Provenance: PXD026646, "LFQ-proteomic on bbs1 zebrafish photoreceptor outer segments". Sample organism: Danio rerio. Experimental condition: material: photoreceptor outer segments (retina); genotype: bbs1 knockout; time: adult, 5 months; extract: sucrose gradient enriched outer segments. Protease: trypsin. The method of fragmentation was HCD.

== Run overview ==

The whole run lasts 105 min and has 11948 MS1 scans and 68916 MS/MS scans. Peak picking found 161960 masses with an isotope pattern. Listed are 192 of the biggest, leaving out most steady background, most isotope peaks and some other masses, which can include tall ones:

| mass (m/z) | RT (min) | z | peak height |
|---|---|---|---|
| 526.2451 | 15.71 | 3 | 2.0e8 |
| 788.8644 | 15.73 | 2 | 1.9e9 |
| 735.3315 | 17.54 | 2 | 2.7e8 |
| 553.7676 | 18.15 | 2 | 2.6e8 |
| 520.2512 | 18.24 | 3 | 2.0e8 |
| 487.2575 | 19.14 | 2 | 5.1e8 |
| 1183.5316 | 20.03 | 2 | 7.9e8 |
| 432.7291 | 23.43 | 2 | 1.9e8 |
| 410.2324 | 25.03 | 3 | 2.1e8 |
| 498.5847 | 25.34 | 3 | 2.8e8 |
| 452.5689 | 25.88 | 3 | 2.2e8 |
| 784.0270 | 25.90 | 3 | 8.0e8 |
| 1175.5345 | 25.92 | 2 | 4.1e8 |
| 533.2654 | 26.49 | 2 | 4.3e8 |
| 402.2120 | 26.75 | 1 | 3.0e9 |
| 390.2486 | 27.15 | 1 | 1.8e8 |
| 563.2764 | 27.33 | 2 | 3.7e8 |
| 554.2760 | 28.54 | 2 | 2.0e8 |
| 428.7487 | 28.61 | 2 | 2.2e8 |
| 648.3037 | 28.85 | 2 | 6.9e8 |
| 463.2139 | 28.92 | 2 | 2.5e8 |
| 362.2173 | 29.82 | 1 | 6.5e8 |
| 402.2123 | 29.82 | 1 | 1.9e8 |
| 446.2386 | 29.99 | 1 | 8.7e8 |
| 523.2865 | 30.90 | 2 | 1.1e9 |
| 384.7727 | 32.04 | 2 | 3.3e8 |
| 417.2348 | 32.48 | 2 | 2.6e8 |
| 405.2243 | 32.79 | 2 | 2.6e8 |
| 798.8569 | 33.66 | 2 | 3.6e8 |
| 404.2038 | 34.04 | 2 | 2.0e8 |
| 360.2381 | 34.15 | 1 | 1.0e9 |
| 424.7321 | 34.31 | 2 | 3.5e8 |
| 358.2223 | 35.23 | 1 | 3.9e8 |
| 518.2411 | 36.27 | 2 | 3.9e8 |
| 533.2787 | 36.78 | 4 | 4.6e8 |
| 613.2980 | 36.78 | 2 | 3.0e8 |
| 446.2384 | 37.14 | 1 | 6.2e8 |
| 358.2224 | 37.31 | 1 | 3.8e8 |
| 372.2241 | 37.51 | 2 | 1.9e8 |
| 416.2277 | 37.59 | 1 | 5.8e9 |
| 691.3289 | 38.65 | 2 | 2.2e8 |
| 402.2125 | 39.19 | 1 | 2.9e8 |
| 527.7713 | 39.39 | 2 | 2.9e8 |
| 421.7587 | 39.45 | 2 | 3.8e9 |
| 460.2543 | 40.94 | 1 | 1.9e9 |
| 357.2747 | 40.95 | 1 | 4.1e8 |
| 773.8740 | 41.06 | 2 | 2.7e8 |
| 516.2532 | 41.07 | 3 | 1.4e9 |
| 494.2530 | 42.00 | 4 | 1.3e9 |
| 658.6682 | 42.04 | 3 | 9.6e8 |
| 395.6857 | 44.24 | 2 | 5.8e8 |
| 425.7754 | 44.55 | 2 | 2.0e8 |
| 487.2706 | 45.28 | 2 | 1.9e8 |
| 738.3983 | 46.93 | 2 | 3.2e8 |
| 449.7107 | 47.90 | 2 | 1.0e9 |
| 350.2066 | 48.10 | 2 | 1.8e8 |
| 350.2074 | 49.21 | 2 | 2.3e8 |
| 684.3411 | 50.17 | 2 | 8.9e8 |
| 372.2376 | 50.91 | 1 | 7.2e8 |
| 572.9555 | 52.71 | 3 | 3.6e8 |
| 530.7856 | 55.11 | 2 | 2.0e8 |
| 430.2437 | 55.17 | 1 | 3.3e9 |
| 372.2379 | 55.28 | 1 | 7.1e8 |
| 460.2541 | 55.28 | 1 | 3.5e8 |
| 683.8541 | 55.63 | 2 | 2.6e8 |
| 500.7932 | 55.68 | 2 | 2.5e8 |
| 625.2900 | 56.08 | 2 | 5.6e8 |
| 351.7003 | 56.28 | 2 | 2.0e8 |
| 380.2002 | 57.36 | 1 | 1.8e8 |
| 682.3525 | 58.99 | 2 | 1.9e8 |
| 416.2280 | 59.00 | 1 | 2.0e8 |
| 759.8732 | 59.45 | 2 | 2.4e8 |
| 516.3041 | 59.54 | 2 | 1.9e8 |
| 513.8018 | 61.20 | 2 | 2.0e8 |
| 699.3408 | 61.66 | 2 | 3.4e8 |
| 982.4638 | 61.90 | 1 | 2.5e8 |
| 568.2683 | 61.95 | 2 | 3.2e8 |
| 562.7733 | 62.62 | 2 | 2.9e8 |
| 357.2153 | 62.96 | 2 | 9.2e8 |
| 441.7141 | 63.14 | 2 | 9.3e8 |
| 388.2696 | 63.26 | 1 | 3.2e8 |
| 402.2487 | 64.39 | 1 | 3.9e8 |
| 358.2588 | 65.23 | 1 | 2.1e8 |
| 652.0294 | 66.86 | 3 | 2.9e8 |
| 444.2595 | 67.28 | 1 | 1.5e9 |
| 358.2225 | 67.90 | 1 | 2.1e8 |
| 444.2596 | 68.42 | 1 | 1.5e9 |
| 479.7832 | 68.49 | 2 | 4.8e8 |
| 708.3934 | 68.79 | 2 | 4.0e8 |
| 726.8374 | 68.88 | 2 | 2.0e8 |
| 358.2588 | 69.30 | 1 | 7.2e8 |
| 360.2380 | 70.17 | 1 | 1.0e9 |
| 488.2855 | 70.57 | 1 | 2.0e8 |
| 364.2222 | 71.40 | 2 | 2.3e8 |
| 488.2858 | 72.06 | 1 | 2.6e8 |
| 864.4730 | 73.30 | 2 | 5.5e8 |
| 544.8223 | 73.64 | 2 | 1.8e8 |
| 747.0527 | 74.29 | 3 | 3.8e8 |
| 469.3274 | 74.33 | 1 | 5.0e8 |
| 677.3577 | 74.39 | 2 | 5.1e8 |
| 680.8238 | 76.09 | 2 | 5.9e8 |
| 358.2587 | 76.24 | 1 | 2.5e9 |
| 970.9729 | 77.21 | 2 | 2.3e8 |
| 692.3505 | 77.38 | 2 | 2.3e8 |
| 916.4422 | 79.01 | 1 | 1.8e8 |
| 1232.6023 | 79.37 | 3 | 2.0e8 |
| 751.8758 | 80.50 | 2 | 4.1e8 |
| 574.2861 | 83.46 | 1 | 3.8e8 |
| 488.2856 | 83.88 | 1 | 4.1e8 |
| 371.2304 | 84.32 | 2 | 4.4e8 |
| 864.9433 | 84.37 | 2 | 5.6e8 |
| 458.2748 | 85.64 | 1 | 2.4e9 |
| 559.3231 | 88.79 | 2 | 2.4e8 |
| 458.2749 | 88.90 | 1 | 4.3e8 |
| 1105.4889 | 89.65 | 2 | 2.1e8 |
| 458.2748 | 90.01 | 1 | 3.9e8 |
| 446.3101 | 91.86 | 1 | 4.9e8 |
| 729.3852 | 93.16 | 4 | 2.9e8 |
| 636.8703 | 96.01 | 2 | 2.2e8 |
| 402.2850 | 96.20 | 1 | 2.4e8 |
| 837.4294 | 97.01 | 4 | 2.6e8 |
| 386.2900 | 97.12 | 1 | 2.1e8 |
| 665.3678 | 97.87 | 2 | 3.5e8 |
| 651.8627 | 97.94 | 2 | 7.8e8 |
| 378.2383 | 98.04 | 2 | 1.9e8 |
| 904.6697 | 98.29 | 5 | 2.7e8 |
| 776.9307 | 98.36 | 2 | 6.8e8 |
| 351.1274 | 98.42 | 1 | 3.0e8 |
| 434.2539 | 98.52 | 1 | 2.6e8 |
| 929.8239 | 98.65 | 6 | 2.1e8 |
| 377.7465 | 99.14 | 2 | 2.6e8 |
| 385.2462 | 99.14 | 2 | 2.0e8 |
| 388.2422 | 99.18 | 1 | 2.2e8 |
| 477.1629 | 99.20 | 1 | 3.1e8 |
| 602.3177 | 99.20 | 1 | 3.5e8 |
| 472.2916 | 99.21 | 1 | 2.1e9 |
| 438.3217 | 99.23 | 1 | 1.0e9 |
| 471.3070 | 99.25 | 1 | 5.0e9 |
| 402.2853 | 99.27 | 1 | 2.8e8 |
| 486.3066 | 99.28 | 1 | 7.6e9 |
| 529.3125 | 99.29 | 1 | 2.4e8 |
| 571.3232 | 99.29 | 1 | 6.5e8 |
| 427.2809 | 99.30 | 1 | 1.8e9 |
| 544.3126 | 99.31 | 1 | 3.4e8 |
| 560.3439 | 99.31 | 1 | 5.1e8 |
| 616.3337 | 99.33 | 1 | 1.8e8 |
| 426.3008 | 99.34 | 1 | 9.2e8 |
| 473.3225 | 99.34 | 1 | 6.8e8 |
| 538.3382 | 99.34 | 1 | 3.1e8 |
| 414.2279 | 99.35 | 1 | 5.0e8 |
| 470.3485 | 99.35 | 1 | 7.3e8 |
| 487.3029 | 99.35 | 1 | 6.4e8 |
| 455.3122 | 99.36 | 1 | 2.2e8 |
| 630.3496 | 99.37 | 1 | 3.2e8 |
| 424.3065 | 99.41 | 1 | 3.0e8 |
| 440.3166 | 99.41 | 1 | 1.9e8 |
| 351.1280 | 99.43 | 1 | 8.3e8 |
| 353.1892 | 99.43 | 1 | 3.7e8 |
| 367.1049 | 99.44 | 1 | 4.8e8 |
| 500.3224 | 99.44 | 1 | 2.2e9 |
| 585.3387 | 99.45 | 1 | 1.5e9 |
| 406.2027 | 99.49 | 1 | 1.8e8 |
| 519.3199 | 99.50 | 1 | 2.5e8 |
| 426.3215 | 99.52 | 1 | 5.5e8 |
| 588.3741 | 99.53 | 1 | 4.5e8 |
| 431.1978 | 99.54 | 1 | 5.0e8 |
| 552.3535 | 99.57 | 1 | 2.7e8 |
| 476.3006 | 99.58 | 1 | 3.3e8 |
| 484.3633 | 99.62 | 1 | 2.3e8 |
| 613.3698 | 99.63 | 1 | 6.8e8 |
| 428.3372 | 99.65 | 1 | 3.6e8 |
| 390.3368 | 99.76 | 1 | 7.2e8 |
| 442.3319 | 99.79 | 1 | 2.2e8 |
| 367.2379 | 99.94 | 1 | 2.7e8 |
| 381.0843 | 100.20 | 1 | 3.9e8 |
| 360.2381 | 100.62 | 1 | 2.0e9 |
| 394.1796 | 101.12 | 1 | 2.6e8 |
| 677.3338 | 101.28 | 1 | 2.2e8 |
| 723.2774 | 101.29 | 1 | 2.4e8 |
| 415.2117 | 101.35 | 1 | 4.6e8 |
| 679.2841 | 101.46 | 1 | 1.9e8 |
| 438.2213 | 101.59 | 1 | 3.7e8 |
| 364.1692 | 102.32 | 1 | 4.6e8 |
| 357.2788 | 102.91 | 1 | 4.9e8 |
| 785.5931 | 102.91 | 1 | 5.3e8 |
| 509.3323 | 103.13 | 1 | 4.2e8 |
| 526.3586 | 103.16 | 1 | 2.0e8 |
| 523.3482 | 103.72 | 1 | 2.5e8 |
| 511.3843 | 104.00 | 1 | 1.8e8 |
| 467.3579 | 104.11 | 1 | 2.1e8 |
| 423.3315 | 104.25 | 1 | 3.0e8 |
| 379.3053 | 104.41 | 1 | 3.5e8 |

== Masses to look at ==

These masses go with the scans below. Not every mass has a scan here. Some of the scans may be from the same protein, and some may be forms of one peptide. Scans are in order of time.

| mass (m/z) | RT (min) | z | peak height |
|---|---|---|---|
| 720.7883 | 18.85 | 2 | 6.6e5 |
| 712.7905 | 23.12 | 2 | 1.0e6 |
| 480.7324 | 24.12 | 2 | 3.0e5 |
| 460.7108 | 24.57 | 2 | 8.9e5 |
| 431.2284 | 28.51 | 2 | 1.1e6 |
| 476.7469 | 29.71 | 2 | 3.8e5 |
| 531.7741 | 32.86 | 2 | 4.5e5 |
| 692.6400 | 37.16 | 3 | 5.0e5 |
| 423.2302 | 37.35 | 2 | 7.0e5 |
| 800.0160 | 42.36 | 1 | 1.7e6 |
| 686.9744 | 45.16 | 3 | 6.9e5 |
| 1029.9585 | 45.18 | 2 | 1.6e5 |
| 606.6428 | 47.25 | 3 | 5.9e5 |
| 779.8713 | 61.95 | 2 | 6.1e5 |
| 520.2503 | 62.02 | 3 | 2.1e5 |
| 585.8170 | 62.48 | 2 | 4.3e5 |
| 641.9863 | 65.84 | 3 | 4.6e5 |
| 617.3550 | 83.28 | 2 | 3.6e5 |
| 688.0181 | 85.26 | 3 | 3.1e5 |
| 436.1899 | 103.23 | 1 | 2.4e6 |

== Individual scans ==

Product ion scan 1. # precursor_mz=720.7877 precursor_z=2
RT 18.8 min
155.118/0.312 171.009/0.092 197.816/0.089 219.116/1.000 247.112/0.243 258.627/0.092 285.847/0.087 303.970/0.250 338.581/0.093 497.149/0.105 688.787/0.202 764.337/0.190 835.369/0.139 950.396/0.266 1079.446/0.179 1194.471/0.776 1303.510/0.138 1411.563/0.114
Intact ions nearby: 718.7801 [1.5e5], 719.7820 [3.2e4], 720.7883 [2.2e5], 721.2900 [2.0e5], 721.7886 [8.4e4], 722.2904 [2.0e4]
Fragment annotation:
a2: 219.116
y10: 1194.471
y8: 950.396
b2: 247.112
precursor-CH4SO^2+: 688.787
y6: 764.337
y9: 1079.446
y7: 835.369
Matches: {"M[+15.9949]VDEDATEEEEK": 0.90}

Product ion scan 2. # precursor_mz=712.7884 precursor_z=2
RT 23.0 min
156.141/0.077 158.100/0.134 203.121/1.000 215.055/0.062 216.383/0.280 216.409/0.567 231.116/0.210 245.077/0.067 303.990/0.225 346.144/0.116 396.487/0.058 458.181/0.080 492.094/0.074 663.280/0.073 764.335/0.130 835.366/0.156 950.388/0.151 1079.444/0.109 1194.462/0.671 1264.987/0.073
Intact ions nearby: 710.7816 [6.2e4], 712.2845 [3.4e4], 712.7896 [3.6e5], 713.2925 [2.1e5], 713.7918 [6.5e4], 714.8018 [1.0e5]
Compared with scan 1, this peptide measures about 16.00 Da lighter. Recurring here: scan 1's y6, y7, y8, y9 and y10. Shifted by that mass: scan 1's b2 to 231.116.
Fragment annotation:
a2: 203.121
y10: 1194.462
b2: 231.116
y7: 835.366
y8: 950.388
y6: 764.335
b3: 346.144
y9: 1079.444
y5: 663.280
int(DE): 245.077
Matches: {"MVDEDATEEEEK": 0.99}

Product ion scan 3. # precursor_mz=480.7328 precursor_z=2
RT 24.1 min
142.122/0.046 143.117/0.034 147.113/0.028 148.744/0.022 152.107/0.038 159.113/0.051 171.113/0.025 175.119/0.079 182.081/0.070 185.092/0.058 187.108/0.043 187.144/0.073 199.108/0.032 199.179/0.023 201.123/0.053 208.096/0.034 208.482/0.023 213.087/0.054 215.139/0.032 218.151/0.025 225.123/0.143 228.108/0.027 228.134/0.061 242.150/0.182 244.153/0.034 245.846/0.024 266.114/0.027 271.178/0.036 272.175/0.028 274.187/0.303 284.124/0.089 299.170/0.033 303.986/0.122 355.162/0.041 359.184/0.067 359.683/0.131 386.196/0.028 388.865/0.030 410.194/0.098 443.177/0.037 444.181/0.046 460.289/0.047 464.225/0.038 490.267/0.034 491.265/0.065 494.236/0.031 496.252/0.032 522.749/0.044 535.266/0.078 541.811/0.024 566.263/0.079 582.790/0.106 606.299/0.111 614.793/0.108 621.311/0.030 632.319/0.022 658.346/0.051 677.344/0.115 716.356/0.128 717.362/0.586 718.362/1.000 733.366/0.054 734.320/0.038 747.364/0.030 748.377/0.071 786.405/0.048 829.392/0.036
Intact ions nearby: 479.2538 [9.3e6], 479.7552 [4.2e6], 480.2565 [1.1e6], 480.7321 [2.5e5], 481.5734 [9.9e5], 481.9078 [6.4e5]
Fragment annotation:
y7: 677.344
y6: 606.299
b3: 284.124
y1: 175.119
y5: 535.266
y8: 748.377
a2: 185.092
b2: 213.087
b4: 355.162
y4: 464.225
b3-H2O: 266.114
Matches: {"DPAAAAGMTR": 0.90}

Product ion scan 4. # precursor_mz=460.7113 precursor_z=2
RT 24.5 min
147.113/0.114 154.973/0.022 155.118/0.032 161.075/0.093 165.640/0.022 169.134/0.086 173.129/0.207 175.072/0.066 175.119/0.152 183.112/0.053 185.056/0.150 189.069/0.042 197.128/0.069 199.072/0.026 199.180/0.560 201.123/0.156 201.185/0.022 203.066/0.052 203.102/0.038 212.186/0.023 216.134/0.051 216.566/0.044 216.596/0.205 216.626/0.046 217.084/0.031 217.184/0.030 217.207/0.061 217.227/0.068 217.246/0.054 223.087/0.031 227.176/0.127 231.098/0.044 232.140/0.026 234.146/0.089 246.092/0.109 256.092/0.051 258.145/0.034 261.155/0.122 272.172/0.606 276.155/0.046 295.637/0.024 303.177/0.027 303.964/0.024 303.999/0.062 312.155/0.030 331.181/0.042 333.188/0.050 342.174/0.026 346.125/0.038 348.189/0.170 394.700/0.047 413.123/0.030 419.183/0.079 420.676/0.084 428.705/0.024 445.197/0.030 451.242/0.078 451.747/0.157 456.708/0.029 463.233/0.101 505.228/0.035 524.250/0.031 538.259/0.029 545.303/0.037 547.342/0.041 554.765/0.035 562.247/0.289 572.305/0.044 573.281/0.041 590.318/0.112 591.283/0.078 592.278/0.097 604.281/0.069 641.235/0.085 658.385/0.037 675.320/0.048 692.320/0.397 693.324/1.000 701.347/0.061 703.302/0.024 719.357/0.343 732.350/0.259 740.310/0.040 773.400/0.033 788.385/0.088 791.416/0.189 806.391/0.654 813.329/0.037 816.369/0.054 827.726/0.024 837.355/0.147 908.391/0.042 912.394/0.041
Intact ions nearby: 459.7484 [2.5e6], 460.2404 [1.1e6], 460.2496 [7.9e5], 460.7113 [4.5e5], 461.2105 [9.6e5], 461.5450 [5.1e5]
Fragment annotation:
y6: 562.247
y8: 732.350
y1: 147.113
b3: 246.092
a2: 161.075
y7: 675.320
y2: 276.155
b2: 189.069
y5: 505.228
y2-H2O: 258.145
Matches: {"GMGLGGGDEK": 0.90}

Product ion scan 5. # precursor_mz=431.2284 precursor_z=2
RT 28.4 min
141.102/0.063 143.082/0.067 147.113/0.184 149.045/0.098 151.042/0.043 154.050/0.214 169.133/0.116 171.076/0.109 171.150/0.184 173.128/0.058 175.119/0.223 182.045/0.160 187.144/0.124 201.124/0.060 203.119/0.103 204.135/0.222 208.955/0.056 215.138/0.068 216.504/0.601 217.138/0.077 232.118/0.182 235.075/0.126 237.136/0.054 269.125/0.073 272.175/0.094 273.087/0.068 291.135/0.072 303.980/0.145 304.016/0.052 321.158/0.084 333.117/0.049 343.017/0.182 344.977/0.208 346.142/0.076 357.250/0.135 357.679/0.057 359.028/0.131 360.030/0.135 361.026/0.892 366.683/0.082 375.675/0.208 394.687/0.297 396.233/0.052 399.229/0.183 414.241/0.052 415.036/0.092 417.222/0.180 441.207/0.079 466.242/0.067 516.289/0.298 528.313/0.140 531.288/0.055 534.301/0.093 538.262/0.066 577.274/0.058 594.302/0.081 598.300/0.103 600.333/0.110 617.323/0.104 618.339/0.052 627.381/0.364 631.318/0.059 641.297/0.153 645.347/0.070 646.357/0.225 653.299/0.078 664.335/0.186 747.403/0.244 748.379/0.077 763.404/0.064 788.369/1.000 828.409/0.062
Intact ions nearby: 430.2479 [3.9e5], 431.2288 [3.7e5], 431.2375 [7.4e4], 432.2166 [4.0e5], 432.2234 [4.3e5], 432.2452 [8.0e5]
Fragment annotation:
y6: 627.381
y1: 147.113
precursor-CH4SO^2+: 399.229
y5: 528.313
y3: 357.250
b2: 235.075
b2-CH4SO: 171.076
b5-CH4SO: 441.207
b6-CH4SO: 538.262
Matches: {"SM[+15.9949]VGNPLK": 0.90}

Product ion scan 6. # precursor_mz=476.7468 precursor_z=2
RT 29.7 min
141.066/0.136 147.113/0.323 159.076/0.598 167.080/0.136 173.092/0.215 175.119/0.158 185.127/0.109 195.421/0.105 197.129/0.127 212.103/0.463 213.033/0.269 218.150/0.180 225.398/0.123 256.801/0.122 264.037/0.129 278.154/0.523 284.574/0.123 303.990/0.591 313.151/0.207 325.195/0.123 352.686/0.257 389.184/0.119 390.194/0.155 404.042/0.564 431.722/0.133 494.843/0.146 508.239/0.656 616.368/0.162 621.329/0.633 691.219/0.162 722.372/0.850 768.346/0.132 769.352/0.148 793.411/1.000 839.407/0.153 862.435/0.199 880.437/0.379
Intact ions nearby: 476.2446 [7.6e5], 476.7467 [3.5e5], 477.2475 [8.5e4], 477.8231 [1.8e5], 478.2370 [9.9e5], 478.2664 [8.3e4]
Fragment annotation:
y7: 793.411
y6: 722.372
y4: 508.239
y5: 621.329
b2: 159.076
y2: 278.154
b3-H2O: 212.103
y8: 880.437
y1: 147.113
y6-H2O^2+: 352.686
int(AT): 173.092
b4-H2O: 313.151
y8-H2O: 862.435
b2-H2O: 141.066
y8-H2O^2+: 431.722
y3-H2O: 389.184
Matches: {"ASATLTEMK via the M+1 peak": 0.99}

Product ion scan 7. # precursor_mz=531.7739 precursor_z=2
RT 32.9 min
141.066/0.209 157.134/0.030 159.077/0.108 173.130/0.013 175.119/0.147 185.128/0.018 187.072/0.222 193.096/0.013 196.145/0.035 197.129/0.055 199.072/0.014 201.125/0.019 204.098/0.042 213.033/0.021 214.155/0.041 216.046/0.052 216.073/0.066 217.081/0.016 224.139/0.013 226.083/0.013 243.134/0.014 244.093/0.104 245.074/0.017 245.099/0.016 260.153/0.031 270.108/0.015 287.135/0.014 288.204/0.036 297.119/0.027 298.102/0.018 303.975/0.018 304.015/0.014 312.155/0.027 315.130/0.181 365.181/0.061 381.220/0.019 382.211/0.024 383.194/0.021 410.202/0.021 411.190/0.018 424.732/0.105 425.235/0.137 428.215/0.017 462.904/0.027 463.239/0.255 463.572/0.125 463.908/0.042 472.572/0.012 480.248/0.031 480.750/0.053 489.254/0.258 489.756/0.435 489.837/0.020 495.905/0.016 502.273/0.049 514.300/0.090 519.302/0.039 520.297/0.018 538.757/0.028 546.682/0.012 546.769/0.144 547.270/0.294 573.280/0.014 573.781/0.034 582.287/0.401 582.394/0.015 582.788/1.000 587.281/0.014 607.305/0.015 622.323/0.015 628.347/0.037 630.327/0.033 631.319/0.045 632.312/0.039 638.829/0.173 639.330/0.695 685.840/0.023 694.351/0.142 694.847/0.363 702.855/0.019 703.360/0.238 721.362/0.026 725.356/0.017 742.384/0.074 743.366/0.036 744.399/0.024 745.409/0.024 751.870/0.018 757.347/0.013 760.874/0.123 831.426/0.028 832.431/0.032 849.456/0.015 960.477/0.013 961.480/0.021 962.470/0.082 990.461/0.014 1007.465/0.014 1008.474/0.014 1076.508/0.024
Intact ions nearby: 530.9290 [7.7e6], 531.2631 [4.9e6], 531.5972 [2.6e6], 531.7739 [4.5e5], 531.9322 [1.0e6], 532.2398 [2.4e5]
Fragment annotation:
y1: 175.119
y4: 514.300
y8: 962.470
y6: 742.384
y5: 628.347
y2: 288.204
y6-NH3: 725.356
Matches: {"VGYNNPELR via the M+1 peak": 0.85}

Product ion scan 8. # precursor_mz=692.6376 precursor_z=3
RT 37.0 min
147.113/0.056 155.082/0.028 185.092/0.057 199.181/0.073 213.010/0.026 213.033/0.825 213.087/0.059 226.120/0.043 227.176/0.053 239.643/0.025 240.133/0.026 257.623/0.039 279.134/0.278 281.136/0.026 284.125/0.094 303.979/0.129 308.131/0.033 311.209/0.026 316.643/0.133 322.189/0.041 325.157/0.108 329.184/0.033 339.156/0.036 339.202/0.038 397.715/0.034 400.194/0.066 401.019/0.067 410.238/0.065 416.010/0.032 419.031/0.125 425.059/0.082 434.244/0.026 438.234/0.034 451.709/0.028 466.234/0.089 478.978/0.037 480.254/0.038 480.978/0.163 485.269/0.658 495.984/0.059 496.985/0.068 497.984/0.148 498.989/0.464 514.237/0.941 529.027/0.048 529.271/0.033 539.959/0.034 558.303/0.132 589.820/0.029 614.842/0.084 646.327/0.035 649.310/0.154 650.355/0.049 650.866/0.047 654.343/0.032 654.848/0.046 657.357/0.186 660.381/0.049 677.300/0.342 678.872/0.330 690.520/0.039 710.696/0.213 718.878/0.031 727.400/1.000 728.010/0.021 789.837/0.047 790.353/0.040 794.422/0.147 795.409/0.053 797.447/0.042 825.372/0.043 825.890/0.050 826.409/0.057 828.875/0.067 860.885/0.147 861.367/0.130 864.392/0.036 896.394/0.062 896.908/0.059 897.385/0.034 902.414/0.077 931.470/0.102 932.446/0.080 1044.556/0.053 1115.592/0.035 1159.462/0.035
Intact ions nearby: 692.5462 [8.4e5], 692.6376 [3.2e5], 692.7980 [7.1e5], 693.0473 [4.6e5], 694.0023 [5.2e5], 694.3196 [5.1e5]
Fragment annotation:
y14^2+: 860.885
b3: 284.125
y14-CH4SO^2+: 828.875
y15^2+: 896.394
b2: 213.087
a2: 185.092
y1: 147.113
y12^2+: 789.837
y13^2+: 825.372
y15-CH4SO^2+: 864.392
y3: 438.234
Matches: {"DPAAAAGM[+15.9949]TREEYEEYQK via the M+1 peak": 0.50}

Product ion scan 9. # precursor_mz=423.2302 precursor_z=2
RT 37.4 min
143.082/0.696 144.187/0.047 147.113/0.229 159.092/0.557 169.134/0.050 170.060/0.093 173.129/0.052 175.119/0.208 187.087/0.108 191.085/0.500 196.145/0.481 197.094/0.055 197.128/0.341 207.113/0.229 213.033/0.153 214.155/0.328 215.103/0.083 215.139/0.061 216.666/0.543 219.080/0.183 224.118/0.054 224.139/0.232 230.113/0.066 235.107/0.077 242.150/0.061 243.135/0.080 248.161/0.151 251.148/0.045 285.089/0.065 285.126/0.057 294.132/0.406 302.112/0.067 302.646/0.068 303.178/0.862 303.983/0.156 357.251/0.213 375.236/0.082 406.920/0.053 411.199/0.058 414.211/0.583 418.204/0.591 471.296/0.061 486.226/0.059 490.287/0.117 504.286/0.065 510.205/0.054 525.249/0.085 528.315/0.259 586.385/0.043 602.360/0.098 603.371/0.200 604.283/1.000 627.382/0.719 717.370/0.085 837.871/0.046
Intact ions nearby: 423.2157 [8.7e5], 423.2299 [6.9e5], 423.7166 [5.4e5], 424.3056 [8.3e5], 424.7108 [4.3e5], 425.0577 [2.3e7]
Relative to scan 5, this peptide measures about 16.00 Da lighter. Shared peaks include that scan's y1, y3, y5 and y6. Moved by the same mass: scan 5's b2 to 219.080.
Fragment annotation:
y6: 627.382
a2: 191.085
y5: 528.315
y1: 147.113
y3: 357.251
b2: 219.080
y4: 471.296
Matches: {"SMVGNPLK": 0.98}

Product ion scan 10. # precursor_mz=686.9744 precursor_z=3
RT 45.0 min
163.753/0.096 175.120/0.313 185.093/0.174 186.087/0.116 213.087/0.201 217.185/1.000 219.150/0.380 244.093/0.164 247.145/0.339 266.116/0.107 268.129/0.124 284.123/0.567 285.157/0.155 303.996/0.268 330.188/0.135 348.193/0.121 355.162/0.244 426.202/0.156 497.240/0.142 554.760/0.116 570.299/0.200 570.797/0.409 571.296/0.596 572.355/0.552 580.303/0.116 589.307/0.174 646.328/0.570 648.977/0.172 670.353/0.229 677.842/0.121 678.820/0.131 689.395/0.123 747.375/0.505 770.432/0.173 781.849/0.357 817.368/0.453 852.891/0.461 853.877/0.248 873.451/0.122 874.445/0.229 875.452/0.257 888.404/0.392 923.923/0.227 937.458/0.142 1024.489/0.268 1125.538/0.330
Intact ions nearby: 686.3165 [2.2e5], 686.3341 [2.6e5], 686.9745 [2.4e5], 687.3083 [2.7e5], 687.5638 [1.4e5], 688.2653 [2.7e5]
Relative to scan 3, the neutral mass is about 1098.45 Da heavier. Shared peaks include that scan's b2, b3 and b4.
Fragment annotation:
b3: 284.123
y14^2+: 852.891
y13^2+: 817.368
y15^2+: 888.404
y12^2+: 781.849
b4: 355.162
y16^2+: 923.923
b2: 213.087
a2: 185.093
b5: 426.202
int(AAAA): 285.157
b6: 497.240
y10-H2O^2+: 678.820
b3-H2O: 266.116
Matches: {"DPAAAAGMTREEYEEYQK": 0.90}

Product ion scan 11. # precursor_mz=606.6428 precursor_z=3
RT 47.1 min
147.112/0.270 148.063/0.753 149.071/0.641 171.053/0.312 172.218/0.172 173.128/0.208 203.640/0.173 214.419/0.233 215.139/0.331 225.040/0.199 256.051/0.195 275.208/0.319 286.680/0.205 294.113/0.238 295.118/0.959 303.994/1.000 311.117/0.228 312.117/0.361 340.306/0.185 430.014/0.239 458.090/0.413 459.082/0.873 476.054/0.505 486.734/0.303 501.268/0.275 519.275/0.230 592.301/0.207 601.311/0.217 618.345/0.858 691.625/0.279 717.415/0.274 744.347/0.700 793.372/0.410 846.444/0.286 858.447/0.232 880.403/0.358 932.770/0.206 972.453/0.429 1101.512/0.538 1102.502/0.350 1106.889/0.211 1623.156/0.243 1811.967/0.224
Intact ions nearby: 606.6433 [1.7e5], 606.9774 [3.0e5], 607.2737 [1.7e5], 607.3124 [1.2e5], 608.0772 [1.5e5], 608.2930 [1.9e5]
Fragment annotation:
y5: 618.345
b6: 744.347
b9: 1101.512
b8: 972.453
b2: 215.139
y2: 275.208
b8^2+: 486.734
y7: 846.444
y4-H2O: 501.268
y6: 717.415
y1: 147.112
y4: 519.275
y5-NH3: 601.311
Matches: {"TLREEDLDEVVEDKK": 0.99}

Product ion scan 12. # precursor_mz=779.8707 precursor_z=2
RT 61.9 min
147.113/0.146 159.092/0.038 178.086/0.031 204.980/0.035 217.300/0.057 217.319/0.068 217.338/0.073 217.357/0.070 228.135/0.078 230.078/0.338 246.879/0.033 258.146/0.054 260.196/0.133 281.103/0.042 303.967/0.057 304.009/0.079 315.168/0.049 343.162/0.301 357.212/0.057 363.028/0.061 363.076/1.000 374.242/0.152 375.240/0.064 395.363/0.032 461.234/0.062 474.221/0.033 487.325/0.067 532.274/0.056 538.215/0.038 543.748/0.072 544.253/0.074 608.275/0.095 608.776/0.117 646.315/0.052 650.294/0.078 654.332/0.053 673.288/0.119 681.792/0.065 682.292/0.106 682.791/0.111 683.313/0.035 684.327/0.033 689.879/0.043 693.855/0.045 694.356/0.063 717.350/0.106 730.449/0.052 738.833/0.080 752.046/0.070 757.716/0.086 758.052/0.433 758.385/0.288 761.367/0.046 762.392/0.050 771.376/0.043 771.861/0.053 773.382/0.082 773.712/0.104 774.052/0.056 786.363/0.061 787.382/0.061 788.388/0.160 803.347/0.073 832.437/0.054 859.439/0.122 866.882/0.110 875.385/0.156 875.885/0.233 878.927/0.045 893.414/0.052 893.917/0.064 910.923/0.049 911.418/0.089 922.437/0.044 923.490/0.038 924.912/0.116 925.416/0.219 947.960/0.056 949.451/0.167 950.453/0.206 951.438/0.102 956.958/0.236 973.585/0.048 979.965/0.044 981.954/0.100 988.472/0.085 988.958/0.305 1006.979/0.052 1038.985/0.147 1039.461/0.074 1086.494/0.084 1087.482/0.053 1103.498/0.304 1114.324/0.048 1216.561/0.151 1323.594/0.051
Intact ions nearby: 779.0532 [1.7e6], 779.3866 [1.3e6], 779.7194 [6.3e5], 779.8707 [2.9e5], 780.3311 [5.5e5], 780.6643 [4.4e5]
Fragment annotation:
b2: 230.078
y12: 1103.498
b3: 343.162
y9: 788.388
y1: 147.113
y10: 859.439
y8: 717.350
y11: 988.472
y5: 461.234
y6: 532.274
y7: 646.315
b14-H2O: 1323.594
a3: 315.168
Matches: {"DNLIDEAAANAGADAK": 0.99}
Another precursor seems to contribute: TREGNDLYHEM[+15.9949]IESGVINLK/3 at m/z 778.72, with y2 260.196, y3 374.242, y4 487.325, b6 673.288, y7 730.449, b9 1086.494

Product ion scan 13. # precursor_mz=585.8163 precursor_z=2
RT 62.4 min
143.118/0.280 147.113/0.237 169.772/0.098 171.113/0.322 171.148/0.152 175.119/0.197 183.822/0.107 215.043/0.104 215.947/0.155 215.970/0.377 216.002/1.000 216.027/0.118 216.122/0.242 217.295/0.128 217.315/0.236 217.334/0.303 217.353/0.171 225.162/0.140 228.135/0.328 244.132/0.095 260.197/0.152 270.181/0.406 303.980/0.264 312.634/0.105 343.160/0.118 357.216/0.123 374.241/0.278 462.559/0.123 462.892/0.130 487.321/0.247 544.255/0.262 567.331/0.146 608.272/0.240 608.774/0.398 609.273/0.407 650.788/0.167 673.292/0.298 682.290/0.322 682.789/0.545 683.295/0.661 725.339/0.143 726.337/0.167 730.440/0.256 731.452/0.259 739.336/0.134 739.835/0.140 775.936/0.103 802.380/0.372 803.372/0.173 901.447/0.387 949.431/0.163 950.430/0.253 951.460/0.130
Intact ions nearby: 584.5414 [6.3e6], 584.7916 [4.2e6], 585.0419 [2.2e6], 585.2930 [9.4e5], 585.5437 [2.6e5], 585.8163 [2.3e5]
Fragment annotation:
b3: 270.181
y7: 901.447
y6: 802.380
b2: 171.113
a2: 143.118
y1: 175.119
Matches: {"GLVVTDPQWR": 0.60}
Another precursor seems to contribute: TREGNDLYHEM[+15.9949]IESGVINLK/4 at m/z 584.29, with y1 147.113, y2 260.197, y3 374.241, y4 487.321, b6 673.292, y7 730.440, b8 949.431

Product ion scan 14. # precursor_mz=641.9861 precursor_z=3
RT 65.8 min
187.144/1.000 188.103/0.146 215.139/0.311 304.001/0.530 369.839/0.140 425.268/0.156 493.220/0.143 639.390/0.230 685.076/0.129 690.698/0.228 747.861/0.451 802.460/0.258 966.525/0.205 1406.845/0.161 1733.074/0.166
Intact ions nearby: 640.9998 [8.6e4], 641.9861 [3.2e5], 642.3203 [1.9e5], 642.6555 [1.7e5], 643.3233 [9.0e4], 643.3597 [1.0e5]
Fragment annotation:
a2: 187.144
y12^2+: 747.861
b2: 215.139
y6: 802.460
y5: 639.390
y3: 425.268
Matches: {"TLNTPEDSTYYTLIHR": 0.90}

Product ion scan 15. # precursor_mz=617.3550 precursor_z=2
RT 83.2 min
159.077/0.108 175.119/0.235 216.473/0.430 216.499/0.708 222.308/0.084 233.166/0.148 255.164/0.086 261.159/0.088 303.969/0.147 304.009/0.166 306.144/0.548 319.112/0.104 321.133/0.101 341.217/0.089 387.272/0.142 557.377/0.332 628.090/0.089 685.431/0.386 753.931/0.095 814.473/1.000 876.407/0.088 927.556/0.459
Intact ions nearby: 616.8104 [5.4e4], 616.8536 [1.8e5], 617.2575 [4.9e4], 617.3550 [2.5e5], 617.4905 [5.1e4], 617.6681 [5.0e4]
Fragment annotation:
y7: 814.473
b3: 306.144
y8: 927.556
y6: 685.431
y5: 557.377
y1: 175.119
int(FL-CO): 233.166
y3: 387.272
b2: 159.077
int(FL): 261.159
Matches: {"TGFLEQGLLVR via the M+1 peak": 0.98}

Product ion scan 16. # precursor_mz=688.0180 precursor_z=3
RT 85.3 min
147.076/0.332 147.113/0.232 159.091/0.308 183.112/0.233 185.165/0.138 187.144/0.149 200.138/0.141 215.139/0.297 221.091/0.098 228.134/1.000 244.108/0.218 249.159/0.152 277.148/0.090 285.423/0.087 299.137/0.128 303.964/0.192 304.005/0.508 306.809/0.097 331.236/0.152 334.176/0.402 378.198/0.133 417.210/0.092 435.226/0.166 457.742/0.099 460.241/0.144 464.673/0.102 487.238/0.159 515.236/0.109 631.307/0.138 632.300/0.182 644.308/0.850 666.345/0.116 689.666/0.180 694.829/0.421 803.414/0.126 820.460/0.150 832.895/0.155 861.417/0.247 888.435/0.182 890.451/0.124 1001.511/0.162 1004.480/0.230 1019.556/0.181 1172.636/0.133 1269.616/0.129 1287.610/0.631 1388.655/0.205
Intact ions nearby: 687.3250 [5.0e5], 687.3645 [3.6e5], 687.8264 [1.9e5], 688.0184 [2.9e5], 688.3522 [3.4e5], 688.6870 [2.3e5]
Fragment annotation:
b3: 228.134
y11^2+: 644.308
y11: 1287.610
y12^2+: 694.829
int(LGY): 334.176
immonium W: 159.091
int(IT): 215.139
y15^2+: 861.417
y1: 147.113
y9: 1004.480
y12: 1388.655
int(GYIT): 435.226
y3: 331.236
int(IT-CO): 187.144
a3: 200.138
y11-H2O: 1269.616
y7: 803.414
y6: 666.345
int(GY): 221.091
Matches: {"GAVLGYITPWNSHGYDIAK": 0.99}

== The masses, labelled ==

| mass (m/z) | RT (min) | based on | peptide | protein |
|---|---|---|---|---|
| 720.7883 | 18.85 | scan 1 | M[+15.9949]VDEDATEEEEK | cplx4a |
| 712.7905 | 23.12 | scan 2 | MVDEDATEEEEK | cplx4a |
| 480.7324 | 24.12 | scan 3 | DPAAAAGMTR | cplx4a |
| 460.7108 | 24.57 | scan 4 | GMGLGGGDEK | cplx4a |
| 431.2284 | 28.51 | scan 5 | SM[+15.9949]VGNPLK | cplx4a |
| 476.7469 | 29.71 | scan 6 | ASATLTEMK via the M+1 peak | cplx4a |
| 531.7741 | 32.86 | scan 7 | VGYNNPELR via the M+1 peak | cnga3b |
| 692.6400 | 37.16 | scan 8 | DPAAAAGM[+15.9949]TREEYEEYQK via the M+1 peak (uncertain) | cplx4a, if the peptide is right |
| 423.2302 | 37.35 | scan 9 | SMVGNPLK | cplx4a |
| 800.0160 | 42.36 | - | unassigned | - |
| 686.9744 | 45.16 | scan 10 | DPAAAAGMTREEYEEYQK | cplx4a |
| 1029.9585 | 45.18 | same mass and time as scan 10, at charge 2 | DPAAAAGMTREEYEEYQK | cplx4a |
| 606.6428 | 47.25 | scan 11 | TLREEDLDEVVEDKK | cnga3b |
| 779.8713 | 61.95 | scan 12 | DNLIDEAAANAGADAK | cnga3b |
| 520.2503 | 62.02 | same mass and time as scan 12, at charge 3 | DNLIDEAAANAGADAK | cnga3b |
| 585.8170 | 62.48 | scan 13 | GLVVTDPQWR (uncertain) | chid1, if the peptide is right |
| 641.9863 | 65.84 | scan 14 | TLNTPEDSTYYTLIHR | myo3a |
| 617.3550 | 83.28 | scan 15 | TGFLEQGLLVR via the M+1 peak | cnga3b |
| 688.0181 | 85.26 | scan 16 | GAVLGYITPWNSHGYDIAK | chid1 |
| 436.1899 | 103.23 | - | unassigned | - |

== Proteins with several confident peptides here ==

- Scans 1, 2, 3, 4, 5, 6, 9 and 10: 6 peptides of Complexin-4a (cplx4a, Q08BK6). These scans cover residues 7-24, 32-49, 108-119 and 141-149 of its 159 residues. Scan 8 may belong here too.
- Scans 7, 11, 12 and 15: 4 peptides of Cyclic nucleotide-gated channel alpha-3 (cnga3b, A0A8M1RJV4). These scans cover residues 255-265, 297-305, 640-655 and 702-716 of its 718 residues.